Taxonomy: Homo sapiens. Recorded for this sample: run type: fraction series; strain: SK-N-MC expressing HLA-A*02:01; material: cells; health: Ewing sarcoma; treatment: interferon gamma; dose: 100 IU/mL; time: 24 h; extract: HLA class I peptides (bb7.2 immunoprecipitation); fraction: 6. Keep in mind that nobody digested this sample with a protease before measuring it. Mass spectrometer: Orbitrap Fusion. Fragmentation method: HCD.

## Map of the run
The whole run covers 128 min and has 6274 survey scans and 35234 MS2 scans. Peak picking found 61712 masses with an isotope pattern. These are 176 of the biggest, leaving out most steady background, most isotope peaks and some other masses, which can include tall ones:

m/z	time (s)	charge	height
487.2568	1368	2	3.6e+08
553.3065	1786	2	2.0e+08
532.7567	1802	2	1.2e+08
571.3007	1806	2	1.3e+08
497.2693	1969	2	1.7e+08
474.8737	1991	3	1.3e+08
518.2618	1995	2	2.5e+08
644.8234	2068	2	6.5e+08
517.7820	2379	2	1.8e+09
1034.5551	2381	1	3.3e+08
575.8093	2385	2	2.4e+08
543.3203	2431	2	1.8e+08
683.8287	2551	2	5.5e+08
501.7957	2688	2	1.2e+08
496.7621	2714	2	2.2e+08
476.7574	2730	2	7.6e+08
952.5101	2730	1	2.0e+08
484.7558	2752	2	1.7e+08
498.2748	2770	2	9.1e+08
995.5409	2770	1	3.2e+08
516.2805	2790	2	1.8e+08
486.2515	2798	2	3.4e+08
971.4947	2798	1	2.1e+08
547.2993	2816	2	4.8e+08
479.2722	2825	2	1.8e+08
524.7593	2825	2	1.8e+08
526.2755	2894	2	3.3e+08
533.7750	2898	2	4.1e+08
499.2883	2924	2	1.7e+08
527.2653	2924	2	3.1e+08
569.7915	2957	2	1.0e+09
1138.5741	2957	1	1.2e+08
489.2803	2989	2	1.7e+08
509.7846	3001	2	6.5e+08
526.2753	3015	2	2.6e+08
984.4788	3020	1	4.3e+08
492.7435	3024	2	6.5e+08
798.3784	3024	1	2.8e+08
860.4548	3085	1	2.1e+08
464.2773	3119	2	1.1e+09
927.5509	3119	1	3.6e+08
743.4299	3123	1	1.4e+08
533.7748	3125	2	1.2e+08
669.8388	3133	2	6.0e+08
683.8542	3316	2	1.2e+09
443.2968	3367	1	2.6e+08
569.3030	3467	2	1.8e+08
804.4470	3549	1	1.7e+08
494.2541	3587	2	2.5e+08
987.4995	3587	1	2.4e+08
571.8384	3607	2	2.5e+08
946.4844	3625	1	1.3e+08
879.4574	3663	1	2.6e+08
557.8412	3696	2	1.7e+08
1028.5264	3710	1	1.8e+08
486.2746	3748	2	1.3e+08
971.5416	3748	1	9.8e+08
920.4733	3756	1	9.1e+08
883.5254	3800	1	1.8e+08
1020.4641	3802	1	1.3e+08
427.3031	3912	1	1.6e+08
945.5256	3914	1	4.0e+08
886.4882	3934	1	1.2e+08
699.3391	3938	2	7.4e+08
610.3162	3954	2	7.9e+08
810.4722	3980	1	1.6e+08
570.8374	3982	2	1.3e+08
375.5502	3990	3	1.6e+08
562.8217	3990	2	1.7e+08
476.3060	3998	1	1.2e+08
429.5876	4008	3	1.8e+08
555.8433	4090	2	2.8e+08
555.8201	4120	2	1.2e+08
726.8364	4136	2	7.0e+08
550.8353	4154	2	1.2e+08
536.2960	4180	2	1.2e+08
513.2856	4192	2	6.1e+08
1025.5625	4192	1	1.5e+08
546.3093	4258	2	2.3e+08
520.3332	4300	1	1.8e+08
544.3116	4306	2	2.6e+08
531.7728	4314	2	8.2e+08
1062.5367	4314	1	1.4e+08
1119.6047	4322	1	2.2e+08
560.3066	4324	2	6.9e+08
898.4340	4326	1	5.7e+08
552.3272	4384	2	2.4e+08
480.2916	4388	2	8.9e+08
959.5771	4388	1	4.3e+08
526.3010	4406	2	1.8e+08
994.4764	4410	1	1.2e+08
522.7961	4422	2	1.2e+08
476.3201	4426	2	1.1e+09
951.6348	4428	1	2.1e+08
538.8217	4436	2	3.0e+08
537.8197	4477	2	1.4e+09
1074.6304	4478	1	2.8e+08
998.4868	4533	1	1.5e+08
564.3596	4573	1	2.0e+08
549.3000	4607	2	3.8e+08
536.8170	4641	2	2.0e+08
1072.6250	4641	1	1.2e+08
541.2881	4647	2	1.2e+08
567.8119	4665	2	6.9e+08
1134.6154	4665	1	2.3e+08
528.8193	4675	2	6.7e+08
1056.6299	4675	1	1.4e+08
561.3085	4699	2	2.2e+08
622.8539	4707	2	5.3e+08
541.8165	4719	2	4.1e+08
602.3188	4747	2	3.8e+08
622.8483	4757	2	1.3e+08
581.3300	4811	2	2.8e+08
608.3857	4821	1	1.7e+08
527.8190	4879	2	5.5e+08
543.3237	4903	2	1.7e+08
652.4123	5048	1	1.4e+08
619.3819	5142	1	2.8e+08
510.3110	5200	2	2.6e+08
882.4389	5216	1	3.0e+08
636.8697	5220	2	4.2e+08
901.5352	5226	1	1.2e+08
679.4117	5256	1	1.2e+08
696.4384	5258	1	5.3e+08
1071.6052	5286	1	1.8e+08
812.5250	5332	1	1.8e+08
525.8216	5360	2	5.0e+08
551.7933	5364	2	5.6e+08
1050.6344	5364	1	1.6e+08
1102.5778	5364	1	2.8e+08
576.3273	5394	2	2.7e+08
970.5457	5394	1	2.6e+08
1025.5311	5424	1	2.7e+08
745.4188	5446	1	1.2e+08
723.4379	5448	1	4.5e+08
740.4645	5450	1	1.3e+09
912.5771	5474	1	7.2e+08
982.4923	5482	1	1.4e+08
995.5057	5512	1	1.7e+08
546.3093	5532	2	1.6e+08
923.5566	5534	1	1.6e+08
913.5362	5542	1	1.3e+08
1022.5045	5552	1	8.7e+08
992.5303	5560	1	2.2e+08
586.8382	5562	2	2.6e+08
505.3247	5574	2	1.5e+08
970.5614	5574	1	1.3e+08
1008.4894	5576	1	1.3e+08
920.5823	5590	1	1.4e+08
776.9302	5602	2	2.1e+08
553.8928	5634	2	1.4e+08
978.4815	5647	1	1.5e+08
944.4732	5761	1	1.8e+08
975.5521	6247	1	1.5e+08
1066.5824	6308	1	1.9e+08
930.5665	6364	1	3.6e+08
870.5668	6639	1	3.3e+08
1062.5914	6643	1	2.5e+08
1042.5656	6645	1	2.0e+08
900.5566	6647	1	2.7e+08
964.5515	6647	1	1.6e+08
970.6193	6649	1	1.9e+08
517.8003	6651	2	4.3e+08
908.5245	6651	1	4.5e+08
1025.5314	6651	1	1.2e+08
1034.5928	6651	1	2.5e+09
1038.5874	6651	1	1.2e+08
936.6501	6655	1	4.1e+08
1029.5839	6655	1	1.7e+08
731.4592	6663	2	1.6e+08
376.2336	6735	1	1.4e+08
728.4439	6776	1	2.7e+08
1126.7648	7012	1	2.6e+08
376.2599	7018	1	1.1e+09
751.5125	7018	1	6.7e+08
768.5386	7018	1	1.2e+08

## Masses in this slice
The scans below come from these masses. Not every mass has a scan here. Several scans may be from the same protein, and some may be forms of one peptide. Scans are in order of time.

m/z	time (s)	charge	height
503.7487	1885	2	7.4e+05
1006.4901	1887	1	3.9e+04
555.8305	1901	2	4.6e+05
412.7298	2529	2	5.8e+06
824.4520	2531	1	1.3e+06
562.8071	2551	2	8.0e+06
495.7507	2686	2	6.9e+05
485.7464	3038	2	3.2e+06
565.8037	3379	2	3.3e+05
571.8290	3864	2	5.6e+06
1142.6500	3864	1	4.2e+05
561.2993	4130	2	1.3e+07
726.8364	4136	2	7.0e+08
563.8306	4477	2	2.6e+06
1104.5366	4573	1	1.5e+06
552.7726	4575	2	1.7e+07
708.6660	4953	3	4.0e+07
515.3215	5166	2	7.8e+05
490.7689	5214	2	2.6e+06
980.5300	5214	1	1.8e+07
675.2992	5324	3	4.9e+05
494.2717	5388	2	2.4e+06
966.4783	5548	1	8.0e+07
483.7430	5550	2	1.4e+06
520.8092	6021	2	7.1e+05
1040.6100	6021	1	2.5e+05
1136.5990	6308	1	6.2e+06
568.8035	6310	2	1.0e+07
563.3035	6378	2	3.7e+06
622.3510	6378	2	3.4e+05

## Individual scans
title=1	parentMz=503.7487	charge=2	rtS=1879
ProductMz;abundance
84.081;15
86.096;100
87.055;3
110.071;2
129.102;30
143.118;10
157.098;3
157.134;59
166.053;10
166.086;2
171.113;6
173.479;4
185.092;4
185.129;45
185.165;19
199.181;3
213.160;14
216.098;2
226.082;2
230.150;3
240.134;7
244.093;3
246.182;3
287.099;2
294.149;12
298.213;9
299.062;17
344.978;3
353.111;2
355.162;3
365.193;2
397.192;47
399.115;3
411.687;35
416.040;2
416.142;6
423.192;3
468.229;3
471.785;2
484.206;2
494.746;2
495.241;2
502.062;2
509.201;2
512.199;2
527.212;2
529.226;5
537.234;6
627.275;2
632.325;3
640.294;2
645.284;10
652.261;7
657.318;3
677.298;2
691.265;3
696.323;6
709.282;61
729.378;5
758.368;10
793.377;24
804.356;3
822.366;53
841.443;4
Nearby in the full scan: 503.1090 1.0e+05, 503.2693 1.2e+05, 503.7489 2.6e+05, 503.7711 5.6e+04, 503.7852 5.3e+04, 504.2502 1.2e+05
Match: ALLGDNEKM[Oxidation]
Chance of being right: 0.99
Identified fragments: 166.053 [y1], 294.149 [y2], 423.192 [y3], 537.234 [y4], 652.261 [y5], 709.282 [y6], 822.366 [y7], 411.687 [y7^2], 468.229 [y8^2], 185.129 [b2], 298.213 [b3], 841.443 [b8], 230.150 [y2-CH4SO], 645.284 [y6-CH4SO], 691.265 [y6-H2O], 758.368 [y7-CH4SO], 804.356 [y7-H2O], 696.323 [b7-NH3], 157.134 [a2], 494.746 [prec-H2O^2], 143.118 [int(LG-CO)], 171.113 [int(LG)], 216.098 [int(NE-CO)], 226.082 [int(NE-H2O)], 244.093 [int(NE)], 287.099 [int(GDN)], 416.142 [int(GDNE)], 84.081 [imm(K-NH3)], 86.096 [imm(L/I)], 87.055 [imm(N)]

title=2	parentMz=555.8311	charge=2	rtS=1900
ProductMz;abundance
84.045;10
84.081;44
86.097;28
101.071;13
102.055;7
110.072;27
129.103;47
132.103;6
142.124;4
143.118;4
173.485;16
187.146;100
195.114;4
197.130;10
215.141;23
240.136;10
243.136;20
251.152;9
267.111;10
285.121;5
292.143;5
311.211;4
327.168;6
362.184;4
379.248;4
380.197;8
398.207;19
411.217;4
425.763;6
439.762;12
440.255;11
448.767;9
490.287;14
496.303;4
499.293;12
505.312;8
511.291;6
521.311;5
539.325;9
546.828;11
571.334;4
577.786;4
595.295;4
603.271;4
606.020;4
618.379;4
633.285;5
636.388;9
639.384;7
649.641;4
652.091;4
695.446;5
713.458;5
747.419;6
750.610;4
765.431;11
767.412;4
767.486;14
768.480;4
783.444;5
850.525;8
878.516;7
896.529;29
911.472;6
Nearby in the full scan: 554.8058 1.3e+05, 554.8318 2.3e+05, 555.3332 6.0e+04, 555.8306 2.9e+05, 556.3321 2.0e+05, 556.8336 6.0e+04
Match: TLEKKIHEL
Chance of being right: 0.99
Identified fragments: 132.103 [y1], 398.207 [y3], 511.291 [y4], 639.384 [y5], 767.486 [y6], 896.529 [y7], 448.767 [y7^2], 505.312 [y8^2], 215.141 [b2], 713.458 [b6], 850.525 [b7], 425.763 [b7^2], 490.287 [b8^2], 243.136 [y2-H2O], 380.197 [y3-H2O], 878.516 [y7-H2O], 439.762 [y7-H2O^2], 440.255 [y7-NH3^2], 496.303 [y8-H2O^2], 197.130 [b2-H2O], 695.446 [b6-H2O], 187.146 [a2], 546.828 [prec-H2O^2], 251.152 [int(IH)], 267.111 [int(HE)], 379.248 [int(KIH)], 84.045 [imm(E-H2O)], 84.081 [imm(K-NH3)], 86.097 [imm(L/I)], 102.055 [imm(E)], 110.072 [imm(H)]

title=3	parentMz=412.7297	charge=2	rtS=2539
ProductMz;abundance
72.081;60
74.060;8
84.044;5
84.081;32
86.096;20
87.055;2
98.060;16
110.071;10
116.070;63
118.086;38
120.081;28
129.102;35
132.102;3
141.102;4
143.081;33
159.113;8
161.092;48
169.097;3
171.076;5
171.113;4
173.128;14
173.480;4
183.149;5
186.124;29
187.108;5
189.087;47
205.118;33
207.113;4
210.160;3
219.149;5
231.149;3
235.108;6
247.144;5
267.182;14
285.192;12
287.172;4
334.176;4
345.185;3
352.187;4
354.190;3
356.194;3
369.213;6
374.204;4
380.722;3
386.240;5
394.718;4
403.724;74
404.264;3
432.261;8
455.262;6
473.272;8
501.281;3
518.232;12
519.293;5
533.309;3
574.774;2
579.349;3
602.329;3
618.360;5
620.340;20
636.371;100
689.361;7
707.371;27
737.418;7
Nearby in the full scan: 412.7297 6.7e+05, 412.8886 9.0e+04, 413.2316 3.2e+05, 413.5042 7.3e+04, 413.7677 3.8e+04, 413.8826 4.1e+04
Match: STGKVFSV
Chance of being right: 0.99
Identified fragments: 118.086 [y1], 205.118 [y2], 352.187 [y3], 579.349 [y5], 636.371 [y6], 737.418 [y7], 369.213 [y7^2], 189.087 [b2], 374.204 [b4], 473.272 [b5], 620.340 [b6], 707.371 [b7], 354.190 [b7^2], 187.108 [y2-H2O], 334.176 [y3-H2O], 618.360 [y6-H2O], 171.076 [b2-H2O], 356.194 [b4-H2O], 455.262 [b5-H2O], 602.329 [b6-H2O], 689.361 [b7-H2O], 345.185 [b7-H2O^2], 161.092 [a2], 403.724 [prec-H2O^2], 186.124 [int(GK)], 207.113 [int(FS-CO)], 219.149 [int(VF-CO)], 235.108 [int(FS)], 247.144 [int(VF)], 285.192 [int(GKV)], 287.172 [int(TGK)], 386.240 [int(TGKV)], 432.261 [int(GKVF)], 72.081 [imm(V)], 74.060 [imm(T)], 84.081 [imm(K-NH3)], 120.081 [imm(F)]

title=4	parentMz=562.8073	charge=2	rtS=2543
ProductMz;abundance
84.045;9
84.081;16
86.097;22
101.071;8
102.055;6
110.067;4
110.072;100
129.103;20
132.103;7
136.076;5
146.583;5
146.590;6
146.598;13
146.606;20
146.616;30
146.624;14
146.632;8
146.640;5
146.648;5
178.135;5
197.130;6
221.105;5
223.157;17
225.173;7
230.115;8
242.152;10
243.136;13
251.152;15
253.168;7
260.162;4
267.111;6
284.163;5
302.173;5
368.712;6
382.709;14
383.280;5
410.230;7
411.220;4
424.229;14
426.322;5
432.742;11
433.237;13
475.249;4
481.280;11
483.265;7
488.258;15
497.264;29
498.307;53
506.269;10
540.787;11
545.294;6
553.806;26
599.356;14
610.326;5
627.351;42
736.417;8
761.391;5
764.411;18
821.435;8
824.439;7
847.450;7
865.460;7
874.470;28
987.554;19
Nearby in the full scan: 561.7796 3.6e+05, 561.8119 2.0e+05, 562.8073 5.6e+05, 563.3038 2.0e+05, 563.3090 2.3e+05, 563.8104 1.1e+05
Match: RLIDEHTQL
Chance of being right: 0.99
Identified fragments: 132.103 [y1], 260.162 [y2], 383.280 [b3], 498.307 [b4], 627.351 [b5], 764.411 [b6], 382.709 [b6^2], 865.460 [b7], 433.237 [b7^2], 497.264 [b8^2], 242.152 [y2-H2O], 243.136 [y2-NH3], 253.168 [b2-NH3], 481.280 [b4-NH3], 610.326 [b5-NH3], 847.450 [b7-H2O], 424.229 [b7-H2O^2], 488.258 [b8-H2O^2], 599.356 [a5], 736.417 [a6], 553.806 [prec-H2O^2], 230.115 [int(TQ)], 267.111 [int(EH)], 84.045 [imm(E-H2O)], 86.097 [imm(L/I)], 101.071 [imm(Q)], 102.055 [imm(E)], 110.072 [imm(H)]

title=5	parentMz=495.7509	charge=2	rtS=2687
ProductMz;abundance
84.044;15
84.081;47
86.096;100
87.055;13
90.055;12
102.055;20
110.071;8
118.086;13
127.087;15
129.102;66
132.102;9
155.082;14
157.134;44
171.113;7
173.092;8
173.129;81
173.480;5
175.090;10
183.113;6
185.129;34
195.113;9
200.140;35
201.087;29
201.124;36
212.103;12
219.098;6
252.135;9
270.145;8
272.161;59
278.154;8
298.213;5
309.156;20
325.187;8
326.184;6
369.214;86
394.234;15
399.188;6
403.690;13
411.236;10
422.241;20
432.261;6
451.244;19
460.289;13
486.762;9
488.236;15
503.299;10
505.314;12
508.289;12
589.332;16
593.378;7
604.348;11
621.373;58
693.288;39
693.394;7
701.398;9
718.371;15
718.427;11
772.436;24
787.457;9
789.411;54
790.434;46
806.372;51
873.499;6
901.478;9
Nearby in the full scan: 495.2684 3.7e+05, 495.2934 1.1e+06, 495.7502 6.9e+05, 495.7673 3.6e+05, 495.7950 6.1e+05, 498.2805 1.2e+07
Against scan 1, this peptide measures about 16.00 Da lighter. Recurring here: scan 1's b2 and b3. Shifted by that mass, divided by the ion's charge: that scan's y2 to 278.154, y6 to 693.288, y7 to 806.372, y7^2 to 403.690.
Match: ALLGDNEKM
Chance of being right: 0.85
Identified fragments: 278.154 [y2], 693.288 [y6], 806.372 [y7], 403.690 [y7^2], 185.129 [b2], 298.213 [b3], 157.134 [a2], 84.044 [imm(E-H2O)], 84.081 [imm(K-NH3)], 86.096 [imm(L/I)], 87.055 [imm(N)], 102.055 [imm(E)]
Further peaks fit a co-eluting peptide: KAPPNLPPGV (2+, m/z 495.29): 118.086 [y1], 200.140 [b2], 272.161 [y3], 369.214 [y4], 508.289 [b5], 621.373 [b6], 693.394 [y7], 718.427 [b7]

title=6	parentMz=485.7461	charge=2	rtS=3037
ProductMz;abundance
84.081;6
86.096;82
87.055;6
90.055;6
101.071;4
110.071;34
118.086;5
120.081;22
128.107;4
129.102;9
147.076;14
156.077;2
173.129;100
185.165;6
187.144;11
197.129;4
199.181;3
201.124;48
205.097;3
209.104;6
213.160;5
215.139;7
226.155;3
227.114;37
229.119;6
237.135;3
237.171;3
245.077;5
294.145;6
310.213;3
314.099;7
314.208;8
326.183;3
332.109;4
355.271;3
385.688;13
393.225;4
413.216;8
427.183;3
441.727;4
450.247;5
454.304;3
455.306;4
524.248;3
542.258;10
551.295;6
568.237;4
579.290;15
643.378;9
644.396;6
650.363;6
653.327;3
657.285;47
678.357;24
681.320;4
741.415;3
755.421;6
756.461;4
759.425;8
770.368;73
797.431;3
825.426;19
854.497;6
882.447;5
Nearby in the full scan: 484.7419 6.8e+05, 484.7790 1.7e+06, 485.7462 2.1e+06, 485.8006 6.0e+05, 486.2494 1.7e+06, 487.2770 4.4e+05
Match: SLIDESVHA
Chance of being right: 0.99
Identified fragments: 90.055 [y1], 227.114 [y2], 326.183 [y3], 413.216 [y4], 542.258 [y5], 657.285 [y6], 770.368 [y7], 385.688 [y7^2], 201.124 [b2], 314.208 [b3], 209.104 [y2-H2O], 524.248 [y5-H2O], 173.129 [a2], 229.119 [int(ID)], 237.135 [int(VH)], 245.077 [int(DE)], 314.099 [int(DES-H2O)], 332.109 [int(DES)], 86.096 [imm(L/I)], 110.071 [imm(H)]

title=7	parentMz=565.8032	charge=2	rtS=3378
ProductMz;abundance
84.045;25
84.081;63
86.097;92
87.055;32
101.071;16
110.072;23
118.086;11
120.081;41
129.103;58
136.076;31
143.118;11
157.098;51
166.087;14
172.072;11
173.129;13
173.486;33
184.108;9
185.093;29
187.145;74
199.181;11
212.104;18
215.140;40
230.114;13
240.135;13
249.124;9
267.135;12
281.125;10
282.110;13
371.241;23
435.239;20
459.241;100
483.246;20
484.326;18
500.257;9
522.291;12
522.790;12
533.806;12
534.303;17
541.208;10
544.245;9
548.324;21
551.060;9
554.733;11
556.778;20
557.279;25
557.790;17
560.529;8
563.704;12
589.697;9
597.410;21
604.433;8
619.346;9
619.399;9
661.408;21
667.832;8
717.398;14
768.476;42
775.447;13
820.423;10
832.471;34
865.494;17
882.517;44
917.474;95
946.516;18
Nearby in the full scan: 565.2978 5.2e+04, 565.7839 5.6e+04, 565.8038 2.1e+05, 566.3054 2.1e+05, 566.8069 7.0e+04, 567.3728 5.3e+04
Match: SPNGNLIRM[Oxidation]L
Chance of being right: 0.99
Identified fragments: 435.239 [y3], 548.324 [y4], 661.408 [y5], 775.447 [y6], 832.471 [y7], 946.516 [y8], 522.291 [y9^2], 185.093 [b2], 500.257 [b9^2], 215.140 [y2-CH4SO], 371.241 [y3-CH4SO], 484.326 [y4-CH4SO], 597.410 [y5-CH4SO], 768.476 [y7-CH4SO], 882.517 [y8-CH4SO], 281.125 [b3-H2O], 282.110 [b3-NH3], 157.098 [a2], 533.806 [prec-CH4SO^2], 86.097 [imm(L/I)], 87.055 [imm(N)], 522.790 [y9^2+i]

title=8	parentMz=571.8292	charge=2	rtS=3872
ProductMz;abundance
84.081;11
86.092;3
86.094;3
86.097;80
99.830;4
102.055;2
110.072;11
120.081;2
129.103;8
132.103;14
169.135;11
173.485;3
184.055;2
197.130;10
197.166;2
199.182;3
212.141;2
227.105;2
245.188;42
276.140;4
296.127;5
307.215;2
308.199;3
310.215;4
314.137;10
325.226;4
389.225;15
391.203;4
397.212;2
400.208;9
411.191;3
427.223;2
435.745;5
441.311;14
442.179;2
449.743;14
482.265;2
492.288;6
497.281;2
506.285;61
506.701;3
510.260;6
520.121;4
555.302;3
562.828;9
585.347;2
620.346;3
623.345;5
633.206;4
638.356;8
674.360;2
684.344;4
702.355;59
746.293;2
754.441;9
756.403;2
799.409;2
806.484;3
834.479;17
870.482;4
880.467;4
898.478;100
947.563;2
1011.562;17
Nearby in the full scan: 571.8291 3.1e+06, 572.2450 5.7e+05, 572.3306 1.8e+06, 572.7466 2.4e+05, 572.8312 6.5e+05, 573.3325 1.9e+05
Match: KM[Oxidation]LPSEPVLL
Chance of being right: 0.99
Identified fragments: 132.103 [y1], 245.188 [y2], 441.311 [y4], 754.441 [y7], 276.140 [b2], 389.225 [b3], 702.355 [b6], 799.409 [b7], 400.208 [b7^2], 898.478 [b8], 449.743 [b8^2], 1011.562 [b9], 506.285 [b9^2], 212.141 [b2-CH4SO], 325.226 [b3-CH4SO], 555.302 [b5-H2O], 638.356 [b6-CH4SO], 684.344 [b6-H2O], 391.203 [b7-H2O^2], 834.479 [b8-CH4SO], 880.467 [b8-H2O], 947.563 [b9-CH4SO], 497.281 [b9-H2O^2], 674.360 [a6], 870.482 [a8], 562.828 [prec-H2O^2], 169.135 [int(PV-CO)], 197.130 [int(PV)], 227.105 [int(EP)], 296.127 [int(PSE-H2O)], 310.215 [int(PVL)], 314.137 [int(PSE)], 411.191 [int(PSEP)], 427.223 [int(LPSE)], 510.260 [int(PSEPV)], 623.345 [int(PSEPVL)], 84.081 [imm(K-NH3)], 86.097 [imm(L/I)], 102.055 [imm(E)]

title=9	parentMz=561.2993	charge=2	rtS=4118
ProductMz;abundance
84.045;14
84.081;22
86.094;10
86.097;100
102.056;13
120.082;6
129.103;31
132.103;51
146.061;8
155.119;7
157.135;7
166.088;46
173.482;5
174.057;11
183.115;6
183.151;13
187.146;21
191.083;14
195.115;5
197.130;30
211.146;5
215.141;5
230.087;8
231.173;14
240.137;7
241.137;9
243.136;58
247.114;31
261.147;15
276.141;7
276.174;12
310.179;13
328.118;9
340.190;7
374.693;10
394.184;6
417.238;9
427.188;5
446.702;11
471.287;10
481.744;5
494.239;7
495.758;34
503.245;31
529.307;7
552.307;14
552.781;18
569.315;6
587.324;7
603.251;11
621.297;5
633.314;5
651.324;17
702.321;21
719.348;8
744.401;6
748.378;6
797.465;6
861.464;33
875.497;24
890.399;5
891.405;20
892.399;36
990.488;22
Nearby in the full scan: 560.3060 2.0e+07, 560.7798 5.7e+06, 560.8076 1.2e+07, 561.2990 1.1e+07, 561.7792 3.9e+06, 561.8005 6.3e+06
Match: VM[Oxidation]FKEPIEI
Chance of being right: 0.99
Identified fragments: 132.103 [y1], 261.147 [y2], 471.287 [y4], 875.497 [y7], 247.114 [b2], 394.184 [b3], 651.324 [b5], 748.378 [b6], 374.693 [b6^2], 861.464 [b7], 495.758 [b8^2], 243.136 [y2-H2O], 183.115 [b2-CH4SO], 587.324 [b5-CH4SO], 633.314 [b5-H2O], 797.465 [b7-CH4SO], 529.307 [prec-CH4SO^2], 183.151 [int(PI-CO)], 211.146 [int(PI)], 276.174 [int(FK)], 340.190 [int(EPI)], 84.045 [imm(E-H2O)], 84.081 [imm(K-NH3)], 86.097 [imm(L/I)], 102.056 [imm(E)], 120.082 [imm(F)]

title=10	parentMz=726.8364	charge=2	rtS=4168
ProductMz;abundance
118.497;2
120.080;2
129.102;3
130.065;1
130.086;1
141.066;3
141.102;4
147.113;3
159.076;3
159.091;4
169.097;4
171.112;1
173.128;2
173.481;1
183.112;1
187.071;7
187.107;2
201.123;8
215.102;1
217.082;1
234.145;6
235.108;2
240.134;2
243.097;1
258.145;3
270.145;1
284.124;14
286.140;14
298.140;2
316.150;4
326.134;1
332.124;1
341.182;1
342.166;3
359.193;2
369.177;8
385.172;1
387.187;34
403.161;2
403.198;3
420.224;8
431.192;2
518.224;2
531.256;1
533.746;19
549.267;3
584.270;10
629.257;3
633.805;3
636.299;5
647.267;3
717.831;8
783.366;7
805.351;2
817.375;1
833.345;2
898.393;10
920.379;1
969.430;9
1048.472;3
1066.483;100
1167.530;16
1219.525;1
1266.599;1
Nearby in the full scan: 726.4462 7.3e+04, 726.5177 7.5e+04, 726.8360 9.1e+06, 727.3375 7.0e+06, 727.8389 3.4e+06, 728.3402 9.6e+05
Match: unknown

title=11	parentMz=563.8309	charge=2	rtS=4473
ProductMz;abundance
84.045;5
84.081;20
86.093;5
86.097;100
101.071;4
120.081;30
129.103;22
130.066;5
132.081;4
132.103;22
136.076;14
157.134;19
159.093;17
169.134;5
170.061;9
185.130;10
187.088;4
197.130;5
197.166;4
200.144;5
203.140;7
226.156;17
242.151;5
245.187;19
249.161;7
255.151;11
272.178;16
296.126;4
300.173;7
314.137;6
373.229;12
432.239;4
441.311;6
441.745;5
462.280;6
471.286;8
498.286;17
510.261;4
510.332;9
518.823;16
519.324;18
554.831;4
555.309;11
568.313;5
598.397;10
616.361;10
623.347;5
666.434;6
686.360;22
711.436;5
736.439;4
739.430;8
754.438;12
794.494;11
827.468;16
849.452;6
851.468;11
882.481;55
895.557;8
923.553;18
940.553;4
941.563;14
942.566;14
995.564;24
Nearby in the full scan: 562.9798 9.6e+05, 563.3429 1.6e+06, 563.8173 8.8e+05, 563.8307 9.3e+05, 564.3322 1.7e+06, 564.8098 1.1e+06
Relative to scan 8, this peptide measures about 16.00 Da lighter. The peaks in common include scan 8's y1, y2, y4 and y7. Shifted by that mass, divided by the ion's charge: scan 8's b3 to 373.229, b6 to 686.360, b8 to 882.481, b8^2 to 441.745, b9 to 995.564.
Match: KMLPSEPVLL
Chance of being right: 0.90
Identified fragments: 132.103 [y1], 245.187 [y2], 441.311 [y4], 754.438 [y7], 373.229 [b3], 686.360 [b6], 882.481 [b8], 441.745 [b8^2], 995.564 [b9], 498.286 [b9^2], 554.831 [prec-H2O^2], 296.126 [int(PSE-H2O)], 314.137 [int(PSE)], 510.261 [int(PSEPV)], 623.347 [int(PSEPVL)], 84.045 [imm(E-H2O)], 84.081 [imm(K-NH3)], 86.097 [imm(L/I)]

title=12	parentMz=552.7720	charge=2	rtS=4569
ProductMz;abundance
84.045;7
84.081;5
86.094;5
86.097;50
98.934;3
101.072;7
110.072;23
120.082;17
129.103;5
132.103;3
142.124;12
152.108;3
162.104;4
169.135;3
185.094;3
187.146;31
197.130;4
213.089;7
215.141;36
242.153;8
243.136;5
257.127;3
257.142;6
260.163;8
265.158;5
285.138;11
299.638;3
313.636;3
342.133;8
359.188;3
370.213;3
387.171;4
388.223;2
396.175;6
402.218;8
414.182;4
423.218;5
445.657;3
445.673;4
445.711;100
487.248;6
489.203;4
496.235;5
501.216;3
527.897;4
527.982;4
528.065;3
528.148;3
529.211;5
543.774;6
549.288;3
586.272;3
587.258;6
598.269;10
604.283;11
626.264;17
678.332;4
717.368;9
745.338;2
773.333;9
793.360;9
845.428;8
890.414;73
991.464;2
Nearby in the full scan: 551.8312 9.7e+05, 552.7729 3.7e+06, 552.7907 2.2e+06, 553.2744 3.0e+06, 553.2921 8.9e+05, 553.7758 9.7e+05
Match: ITPDEFHFV
Chance of being right: 0.99
Identified fragments: 265.158 [y2], 402.218 [y3], 549.288 [y4], 678.332 [y5], 793.360 [y6], 890.414 [y7], 445.711 [y7^2], 991.464 [y8], 496.235 [y8^2], 215.141 [b2], 197.130 [b2-H2O], 187.146 [a2], 543.774 [prec-H2O^2], 185.094 [int(PD-CO)], 213.089 [int(PD)], 257.142 [int(FH-CO)], 285.138 [int(FH)], 342.133 [int(PDE)], 414.182 [int(EFH)], 489.203 [int(PDEF)], 529.211 [int(DEFH)], 626.264 [int(PDEFH)], 773.333 [int(PDEFHF)], 84.045 [imm(E-H2O)], 86.097 [imm(L/I)], 110.072 [imm(H)], 120.082 [imm(F)]
Further peaks fit a co-eluting peptide: QM[Oxidation]TNILQQI (2+, m/z 552.79): 132.103 [y1], 260.163 [y2], 388.223 [y3], 604.283 [b5], 717.368 [b6], 845.428 [b7]

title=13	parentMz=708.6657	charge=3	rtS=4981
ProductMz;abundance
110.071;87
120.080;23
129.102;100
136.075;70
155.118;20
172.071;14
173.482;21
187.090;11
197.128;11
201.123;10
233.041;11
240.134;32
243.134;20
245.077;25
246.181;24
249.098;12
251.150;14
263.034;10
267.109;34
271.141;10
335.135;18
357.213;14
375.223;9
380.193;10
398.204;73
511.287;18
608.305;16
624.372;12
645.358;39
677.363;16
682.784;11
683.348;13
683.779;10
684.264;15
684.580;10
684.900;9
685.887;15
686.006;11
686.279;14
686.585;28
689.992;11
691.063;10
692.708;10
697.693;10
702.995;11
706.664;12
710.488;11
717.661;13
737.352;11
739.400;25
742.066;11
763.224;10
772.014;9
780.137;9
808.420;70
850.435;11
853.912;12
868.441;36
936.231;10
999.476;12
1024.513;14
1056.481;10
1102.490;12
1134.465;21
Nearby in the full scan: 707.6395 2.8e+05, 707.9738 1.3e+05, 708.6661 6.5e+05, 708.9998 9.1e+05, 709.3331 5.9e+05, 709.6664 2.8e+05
Match: not identified

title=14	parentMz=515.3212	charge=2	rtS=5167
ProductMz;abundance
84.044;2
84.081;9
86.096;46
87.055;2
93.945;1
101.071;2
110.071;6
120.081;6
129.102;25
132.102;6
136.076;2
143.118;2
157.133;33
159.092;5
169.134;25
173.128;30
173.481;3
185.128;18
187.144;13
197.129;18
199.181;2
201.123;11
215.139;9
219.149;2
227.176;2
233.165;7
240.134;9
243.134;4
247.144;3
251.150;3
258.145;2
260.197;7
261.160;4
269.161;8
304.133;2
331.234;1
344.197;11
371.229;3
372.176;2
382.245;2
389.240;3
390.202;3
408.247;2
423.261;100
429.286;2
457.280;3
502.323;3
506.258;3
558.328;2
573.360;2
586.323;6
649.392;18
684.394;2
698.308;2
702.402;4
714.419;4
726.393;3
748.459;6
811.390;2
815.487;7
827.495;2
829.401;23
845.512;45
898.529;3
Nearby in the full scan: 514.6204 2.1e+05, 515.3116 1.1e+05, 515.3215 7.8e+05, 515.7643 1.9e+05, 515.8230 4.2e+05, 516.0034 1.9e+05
Match: AIPVFLEKL
Chance of being right: 0.99
Identified fragments: 132.102 [y1], 260.197 [y2], 389.240 [y3], 502.323 [y4], 649.392 [y5], 748.459 [y6], 845.512 [y7], 423.261 [y7^2], 185.128 [b2], 371.229 [y3-H2O], 827.495 [y7-H2O], 157.133 [a2], 169.134 [int(PV-CO)], 197.129 [int(PV)], 215.139 [int(LE-CO)], 219.149 [int(VF-CO)], 233.165 [int(FL-CO)], 240.134 [int(EK-H2O)], 243.134 [int(LE)], 247.144 [int(VF)], 258.145 [int(EK)], 261.160 [int(FL)], 344.197 [int(PVF)], 390.202 [int(FLE)], 457.280 [int(IPVF)], 586.323 [int(PVFLE)], 714.419 [int(PVFLEK)], 84.044 [imm(E-H2O)], 84.081 [imm(K-NH3)], 86.096 [imm(L/I)], 120.081 [imm(F)]

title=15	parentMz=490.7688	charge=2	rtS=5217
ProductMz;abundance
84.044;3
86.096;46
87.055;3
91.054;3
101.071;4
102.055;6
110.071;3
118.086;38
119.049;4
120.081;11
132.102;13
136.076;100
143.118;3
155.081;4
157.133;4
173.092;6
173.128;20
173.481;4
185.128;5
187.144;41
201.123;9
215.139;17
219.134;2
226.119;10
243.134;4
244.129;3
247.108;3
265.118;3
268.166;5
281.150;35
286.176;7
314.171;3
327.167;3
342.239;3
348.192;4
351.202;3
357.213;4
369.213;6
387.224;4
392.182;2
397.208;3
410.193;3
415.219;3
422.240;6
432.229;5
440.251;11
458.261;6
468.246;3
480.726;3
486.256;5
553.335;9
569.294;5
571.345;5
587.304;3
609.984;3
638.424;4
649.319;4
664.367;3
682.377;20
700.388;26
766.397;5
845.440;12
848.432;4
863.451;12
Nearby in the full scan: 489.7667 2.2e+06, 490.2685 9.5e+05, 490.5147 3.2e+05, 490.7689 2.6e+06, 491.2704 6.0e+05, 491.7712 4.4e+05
Match: TIATALEYV
Chance of being right: 0.99
Identified fragments: 118.086 [y1], 281.150 [y2], 410.193 [y3], 766.397 [y7], 215.139 [b2], 286.176 [b3], 387.224 [b4], 458.261 [b5], 571.345 [b6], 700.388 [b7], 863.451 [b8], 392.182 [y3-H2O], 268.166 [b3-H2O], 369.213 [b4-H2O], 440.251 [b5-H2O], 553.335 [b6-H2O], 682.377 [b7-H2O], 845.440 [b8-H2O], 187.144 [a2], 155.081 [int(AT-H2O)], 157.133 [int(IA-CO)], 173.092 [int(AT)], 185.128 [int(IA)], 226.119 [int(ATA-H2O)], 243.134 [int(LE)], 244.129 [int(ATA)], 314.171 [int(ALE)], 357.213 [int(IATA)], 415.219 [int(TALE)], 84.044 [imm(E-H2O)], 86.096 [imm(L/I)], 102.055 [imm(E)], 136.076 [imm(Y)]

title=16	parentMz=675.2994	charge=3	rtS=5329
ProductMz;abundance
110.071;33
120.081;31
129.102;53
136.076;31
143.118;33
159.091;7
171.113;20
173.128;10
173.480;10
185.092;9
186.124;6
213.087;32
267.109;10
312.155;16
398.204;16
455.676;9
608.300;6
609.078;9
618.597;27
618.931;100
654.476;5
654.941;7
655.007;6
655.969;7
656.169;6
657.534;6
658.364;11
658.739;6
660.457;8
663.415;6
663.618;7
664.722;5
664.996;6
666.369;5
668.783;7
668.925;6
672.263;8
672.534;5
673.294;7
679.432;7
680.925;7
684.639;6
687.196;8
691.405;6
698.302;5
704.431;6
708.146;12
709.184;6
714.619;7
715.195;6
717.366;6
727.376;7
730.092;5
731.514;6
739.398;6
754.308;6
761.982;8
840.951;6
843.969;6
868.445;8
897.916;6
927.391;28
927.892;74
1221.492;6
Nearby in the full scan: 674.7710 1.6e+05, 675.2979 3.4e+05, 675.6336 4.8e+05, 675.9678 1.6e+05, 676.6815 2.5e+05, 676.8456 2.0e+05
Match: no reliable match

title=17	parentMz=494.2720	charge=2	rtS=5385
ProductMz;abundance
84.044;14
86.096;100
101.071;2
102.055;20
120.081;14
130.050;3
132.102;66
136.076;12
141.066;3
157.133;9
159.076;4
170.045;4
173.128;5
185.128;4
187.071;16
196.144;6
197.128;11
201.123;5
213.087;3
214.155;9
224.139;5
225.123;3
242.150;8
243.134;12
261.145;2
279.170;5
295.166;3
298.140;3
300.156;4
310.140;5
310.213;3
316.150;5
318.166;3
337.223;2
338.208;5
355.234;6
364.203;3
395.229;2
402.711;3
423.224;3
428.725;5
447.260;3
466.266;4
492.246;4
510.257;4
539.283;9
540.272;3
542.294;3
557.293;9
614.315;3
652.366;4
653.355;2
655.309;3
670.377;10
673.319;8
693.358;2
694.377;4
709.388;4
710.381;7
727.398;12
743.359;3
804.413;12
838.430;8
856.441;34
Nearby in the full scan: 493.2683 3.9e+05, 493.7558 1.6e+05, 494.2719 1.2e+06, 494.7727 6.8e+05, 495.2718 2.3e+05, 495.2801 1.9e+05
Match: QLISDLGEL
Chance of being right: 0.99
Identified fragments: 132.102 [y1], 261.145 [y2], 318.166 [y3], 242.150 [b2], 355.234 [b3], 557.293 [b5], 670.377 [b6], 727.398 [b7], 856.441 [b8], 243.134 [y2-H2O], 300.156 [y3-H2O], 224.139 [b2-H2O], 225.123 [b2-NH3], 337.223 [b3-H2O], 338.208 [b3-NH3], 539.283 [b5-H2O], 540.272 [b5-NH3], 652.366 [b6-H2O], 653.355 [b6-NH3], 709.388 [b7-H2O], 838.430 [b8-H2O], 101.071 [a1], 214.155 [a2], 159.076 [int(GE-CO)], 173.128 [int(IS-CO)], 187.071 [int(GE)], 201.123 [int(IS)], 298.140 [int(ISD-H2O)], 316.150 [int(ISD)], 84.044 [imm(E-H2O)], 86.096 [imm(L/I)], 102.055 [imm(E)]

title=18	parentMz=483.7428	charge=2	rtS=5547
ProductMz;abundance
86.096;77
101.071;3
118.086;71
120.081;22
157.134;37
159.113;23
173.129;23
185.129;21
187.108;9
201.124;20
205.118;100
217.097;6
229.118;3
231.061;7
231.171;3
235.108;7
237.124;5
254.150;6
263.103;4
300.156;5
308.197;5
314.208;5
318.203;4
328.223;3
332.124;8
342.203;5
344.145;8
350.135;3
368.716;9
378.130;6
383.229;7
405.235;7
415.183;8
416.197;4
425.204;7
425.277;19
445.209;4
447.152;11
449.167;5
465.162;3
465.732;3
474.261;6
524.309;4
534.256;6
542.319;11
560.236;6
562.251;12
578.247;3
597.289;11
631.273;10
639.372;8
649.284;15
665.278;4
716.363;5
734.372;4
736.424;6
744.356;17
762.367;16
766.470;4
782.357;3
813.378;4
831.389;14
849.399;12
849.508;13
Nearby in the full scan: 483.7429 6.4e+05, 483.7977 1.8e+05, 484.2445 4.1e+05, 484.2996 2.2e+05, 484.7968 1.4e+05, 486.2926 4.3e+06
Match: ALDDFSISV
Chance of being right: 0.99
Identified fragments: 118.086 [y1], 205.118 [y2], 318.203 [y3], 405.235 [y4], 782.357 [y7], 185.129 [b2], 300.156 [b3], 415.183 [b4], 562.251 [b5], 649.284 [b6], 762.367 [b7], 849.399 [b8], 187.108 [y2-H2O], 631.273 [b6-H2O], 744.356 [b7-H2O], 831.389 [b8-H2O], 157.134 [a2], 534.256 [a5], 734.372 [a7], 217.097 [int(FS-H2O)], 229.118 [int(LD)], 231.061 [int(DD)], 235.108 [int(FS)], 263.103 [int(DF)], 332.124 [int(DFS-H2O)], 344.145 [int(LDD)], 350.135 [int(DFS)], 378.130 [int(DDF)], 465.162 [int(DDFS)], 86.096 [imm(L/I)], 120.081 [imm(F)]
Further peaks fit a co-eluting peptide: TVILDPPLV (2+, m/z 483.80): 201.124 [b2], 231.171 [y2], 314.208 [b3], 328.223 [y3], 425.277 [y4], 542.319 [b5], 639.372 [b6], 736.424 [b7], 766.470 [y7], 849.508 [b8]

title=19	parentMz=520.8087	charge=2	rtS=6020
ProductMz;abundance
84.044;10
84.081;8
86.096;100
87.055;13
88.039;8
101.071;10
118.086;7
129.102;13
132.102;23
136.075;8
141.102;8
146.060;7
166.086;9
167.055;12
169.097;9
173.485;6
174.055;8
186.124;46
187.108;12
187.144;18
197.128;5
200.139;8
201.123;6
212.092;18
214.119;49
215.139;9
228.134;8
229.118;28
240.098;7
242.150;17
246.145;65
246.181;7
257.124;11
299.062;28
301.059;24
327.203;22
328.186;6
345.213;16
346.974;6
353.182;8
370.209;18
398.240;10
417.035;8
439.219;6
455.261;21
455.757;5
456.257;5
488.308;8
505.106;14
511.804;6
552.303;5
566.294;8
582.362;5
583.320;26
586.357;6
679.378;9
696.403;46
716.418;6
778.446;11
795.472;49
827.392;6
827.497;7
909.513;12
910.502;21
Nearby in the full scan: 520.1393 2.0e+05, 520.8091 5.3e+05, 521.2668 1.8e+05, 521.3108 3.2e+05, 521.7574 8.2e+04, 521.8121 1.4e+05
Match: NVLQQIVNL
Chance of being right: 0.99
Identified fragments: 132.102 [y1], 246.145 [y2], 345.213 [y3], 586.357 [y5], 827.497 [y7], 214.119 [b2], 327.203 [b3], 455.261 [b4], 583.320 [b5], 696.403 [b6], 795.472 [b7], 909.513 [b8], 228.134 [y2-H2O], 229.118 [y2-NH3], 328.186 [y3-NH3], 566.294 [b5-NH3], 679.378 [b6-NH3], 778.446 [b7-NH3], 87.055 [a1], 186.124 [a2], 511.804 [prec-H2O^2], 242.150 [int(LQ)], 257.124 [int(QQ)], 370.209 [int(LQQ)], 84.044 [imm(Q-NH3)], 86.096 [imm(L/I)], 101.071 [imm(Q)]

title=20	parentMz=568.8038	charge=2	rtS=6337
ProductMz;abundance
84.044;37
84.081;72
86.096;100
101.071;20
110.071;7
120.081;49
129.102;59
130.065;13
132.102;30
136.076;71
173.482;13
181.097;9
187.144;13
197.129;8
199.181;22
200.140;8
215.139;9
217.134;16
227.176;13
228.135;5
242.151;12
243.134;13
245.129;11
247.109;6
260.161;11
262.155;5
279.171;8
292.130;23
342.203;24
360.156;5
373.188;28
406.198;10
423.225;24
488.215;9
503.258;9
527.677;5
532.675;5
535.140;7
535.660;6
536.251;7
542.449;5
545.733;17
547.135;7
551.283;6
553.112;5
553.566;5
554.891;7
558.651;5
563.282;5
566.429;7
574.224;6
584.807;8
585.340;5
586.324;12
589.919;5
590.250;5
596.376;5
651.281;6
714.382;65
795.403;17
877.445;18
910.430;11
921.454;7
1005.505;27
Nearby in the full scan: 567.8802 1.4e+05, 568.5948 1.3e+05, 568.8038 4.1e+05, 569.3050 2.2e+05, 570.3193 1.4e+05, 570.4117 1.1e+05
Match: ILDPFQYQL
Chance of being right: 0.99
Identified fragments: 132.102 [y1], 260.161 [y2], 423.225 [y3], 551.283 [y4], 795.403 [y6], 910.430 [y7], 227.176 [b2], 342.203 [b3], 586.324 [b5], 714.382 [b6], 877.445 [b7], 1005.505 [b8], 242.151 [y2-H2O], 243.134 [y2-NH3], 406.198 [y3-NH3], 199.181 [a2], 217.134 [int(PF-CO)], 245.129 [int(PF)], 292.130 [int(QY)], 360.156 [int(DPF)], 373.188 [int(PFQ)], 488.215 [int(DPFQ)], 536.251 [int(PFQY)], 84.044 [imm(Q-NH3)], 86.096 [imm(L/I)], 101.071 [imm(Q)], 120.081 [imm(F)], 136.076 [imm(Y)]

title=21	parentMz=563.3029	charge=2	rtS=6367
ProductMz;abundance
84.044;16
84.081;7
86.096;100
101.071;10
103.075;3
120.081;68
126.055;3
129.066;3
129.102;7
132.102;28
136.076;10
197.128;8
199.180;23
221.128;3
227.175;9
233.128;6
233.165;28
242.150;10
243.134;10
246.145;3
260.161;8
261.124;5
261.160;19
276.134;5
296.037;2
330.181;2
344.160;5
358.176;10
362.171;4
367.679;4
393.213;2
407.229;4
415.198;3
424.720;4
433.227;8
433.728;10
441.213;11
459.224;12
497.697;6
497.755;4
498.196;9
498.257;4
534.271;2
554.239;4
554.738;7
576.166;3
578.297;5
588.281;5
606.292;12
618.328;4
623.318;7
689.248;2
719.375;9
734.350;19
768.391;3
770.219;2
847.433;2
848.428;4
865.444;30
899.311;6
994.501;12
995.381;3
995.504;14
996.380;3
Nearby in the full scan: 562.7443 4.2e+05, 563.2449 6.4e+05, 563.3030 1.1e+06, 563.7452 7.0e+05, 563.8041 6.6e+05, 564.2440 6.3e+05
Match: FLPPYTFQI
Chance of being right: 0.99
Identified fragments: 132.102 [y1], 260.161 [y2], 407.229 [y3], 768.391 [y6], 865.444 [y7], 261.160 [b2], 618.328 [b5], 719.375 [b6], 994.501 [b8], 242.150 [y2-H2O], 243.134 [y2-NH3], 847.433 [y7-H2O], 848.428 [b7-H2O], 233.165 [a2], 233.128 [int(PY-CO)], 261.124 [int(PY)], 276.134 [int(FQ)], 344.160 [int(PYT-H2O)], 358.176 [int(PPY)], 362.171 [int(PYT)], 459.224 [int(PPYT)], 606.292 [int(PPYTF)], 734.350 [int(PPYTFQ)], 84.044 [imm(Q-NH3)], 86.096 [imm(L/I)], 101.071 [imm(Q)], 120.081 [imm(F)], 136.076 [imm(Y)], 995.504 [b8+i]

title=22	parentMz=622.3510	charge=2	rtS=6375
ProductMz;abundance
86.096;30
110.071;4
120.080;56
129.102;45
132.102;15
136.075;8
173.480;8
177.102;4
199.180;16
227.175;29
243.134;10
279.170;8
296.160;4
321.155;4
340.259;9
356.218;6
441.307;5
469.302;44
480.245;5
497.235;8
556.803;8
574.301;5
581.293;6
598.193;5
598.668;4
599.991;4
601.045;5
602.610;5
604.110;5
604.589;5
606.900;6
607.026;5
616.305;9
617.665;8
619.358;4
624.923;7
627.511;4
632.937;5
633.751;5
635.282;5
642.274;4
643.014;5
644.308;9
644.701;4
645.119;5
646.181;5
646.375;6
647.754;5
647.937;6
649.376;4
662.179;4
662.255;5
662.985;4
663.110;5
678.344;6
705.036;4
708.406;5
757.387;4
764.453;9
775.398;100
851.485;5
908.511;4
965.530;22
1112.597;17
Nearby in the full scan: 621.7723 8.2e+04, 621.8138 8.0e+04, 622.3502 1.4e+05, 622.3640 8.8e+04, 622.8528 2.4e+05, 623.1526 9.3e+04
Match: none found

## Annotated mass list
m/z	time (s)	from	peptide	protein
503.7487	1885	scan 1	ALLGDNEKM[Oxidation]	PIK3C3
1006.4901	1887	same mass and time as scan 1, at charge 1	ALLGDNEKM[Oxidation]	PIK3C3
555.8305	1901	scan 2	TLEKKIHEL	FMNL2
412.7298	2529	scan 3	STGKVFSV	IREB2
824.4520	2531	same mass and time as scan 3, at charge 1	STGKVFSV	IREB2
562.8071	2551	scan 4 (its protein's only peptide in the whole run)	RLIDEHTQL	KALRN (rests on one peptide)
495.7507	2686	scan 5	ALLGDNEKM	PIK3C3
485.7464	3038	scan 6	SLIDESVHA	PIK3C3
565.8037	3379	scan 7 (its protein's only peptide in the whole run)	SPNGNLIRM[Oxidation]L	STAG1 (rests on one peptide)
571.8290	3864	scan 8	KM[Oxidation]LPSEPVLL	WDR36
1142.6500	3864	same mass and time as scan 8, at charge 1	KM[Oxidation]LPSEPVLL	WDR36
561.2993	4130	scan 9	VM[Oxidation]FKEPIEI	BTBD1
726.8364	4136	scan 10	not assigned	-
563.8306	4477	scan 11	KMLPSEPVLL	WDR36
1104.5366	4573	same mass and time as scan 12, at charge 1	ITPDEFHFV	TRIP12
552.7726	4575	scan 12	ITPDEFHFV	TRIP12
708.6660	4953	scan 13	not assigned	-
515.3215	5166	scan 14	AIPVFLEKL	TRIP12
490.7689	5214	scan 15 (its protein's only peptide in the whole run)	TIATALEYV	BLOC1S1 (rests on one peptide)
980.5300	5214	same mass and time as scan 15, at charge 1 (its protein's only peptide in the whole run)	TIATALEYV	BLOC1S1 (rests on one peptide)
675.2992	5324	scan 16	not assigned	-
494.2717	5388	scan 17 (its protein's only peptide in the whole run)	QLISDLGEL	FAM43A (rests on one peptide)
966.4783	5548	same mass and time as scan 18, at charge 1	ALDDFSISV	WDR36
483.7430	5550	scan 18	ALDDFSISV	WDR36
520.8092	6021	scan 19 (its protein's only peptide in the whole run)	NVLQQIVNL	MLLT1 (rests on one peptide)
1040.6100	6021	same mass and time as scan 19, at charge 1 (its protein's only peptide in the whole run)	NVLQQIVNL	MLLT1 (rests on one peptide)
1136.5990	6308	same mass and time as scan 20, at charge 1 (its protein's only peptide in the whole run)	ILDPFQYQL	CYP7B1 (rests on one peptide)
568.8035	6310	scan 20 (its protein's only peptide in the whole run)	ILDPFQYQL	CYP7B1 (rests on one peptide)
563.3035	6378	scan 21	FLPPYTFQI	SNAPC1
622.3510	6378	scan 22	not assigned	-

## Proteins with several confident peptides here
- Scans 1, 5 and 6: 2 peptides of Phosphatidylinositol 3-kinase catalytic subunit type 3 (PIK3C3, Q8NEB9). These scans cover residues 575-583 and 861-869 of its 887 residues.
- Scans 8, 11 and 18: 2 peptides of WD repeat-containing protein 36 (WDR36, Q8NI36). These scans cover residues 542-550 and 850-859 of its 895 residues.
- Scans 12 and 14: 2 peptides of E3 ubiquitin-protein ligase TRIP12 (TRIP12, Q14669). These scans cover residues 522-530 and 592-600 of its 1992 residues.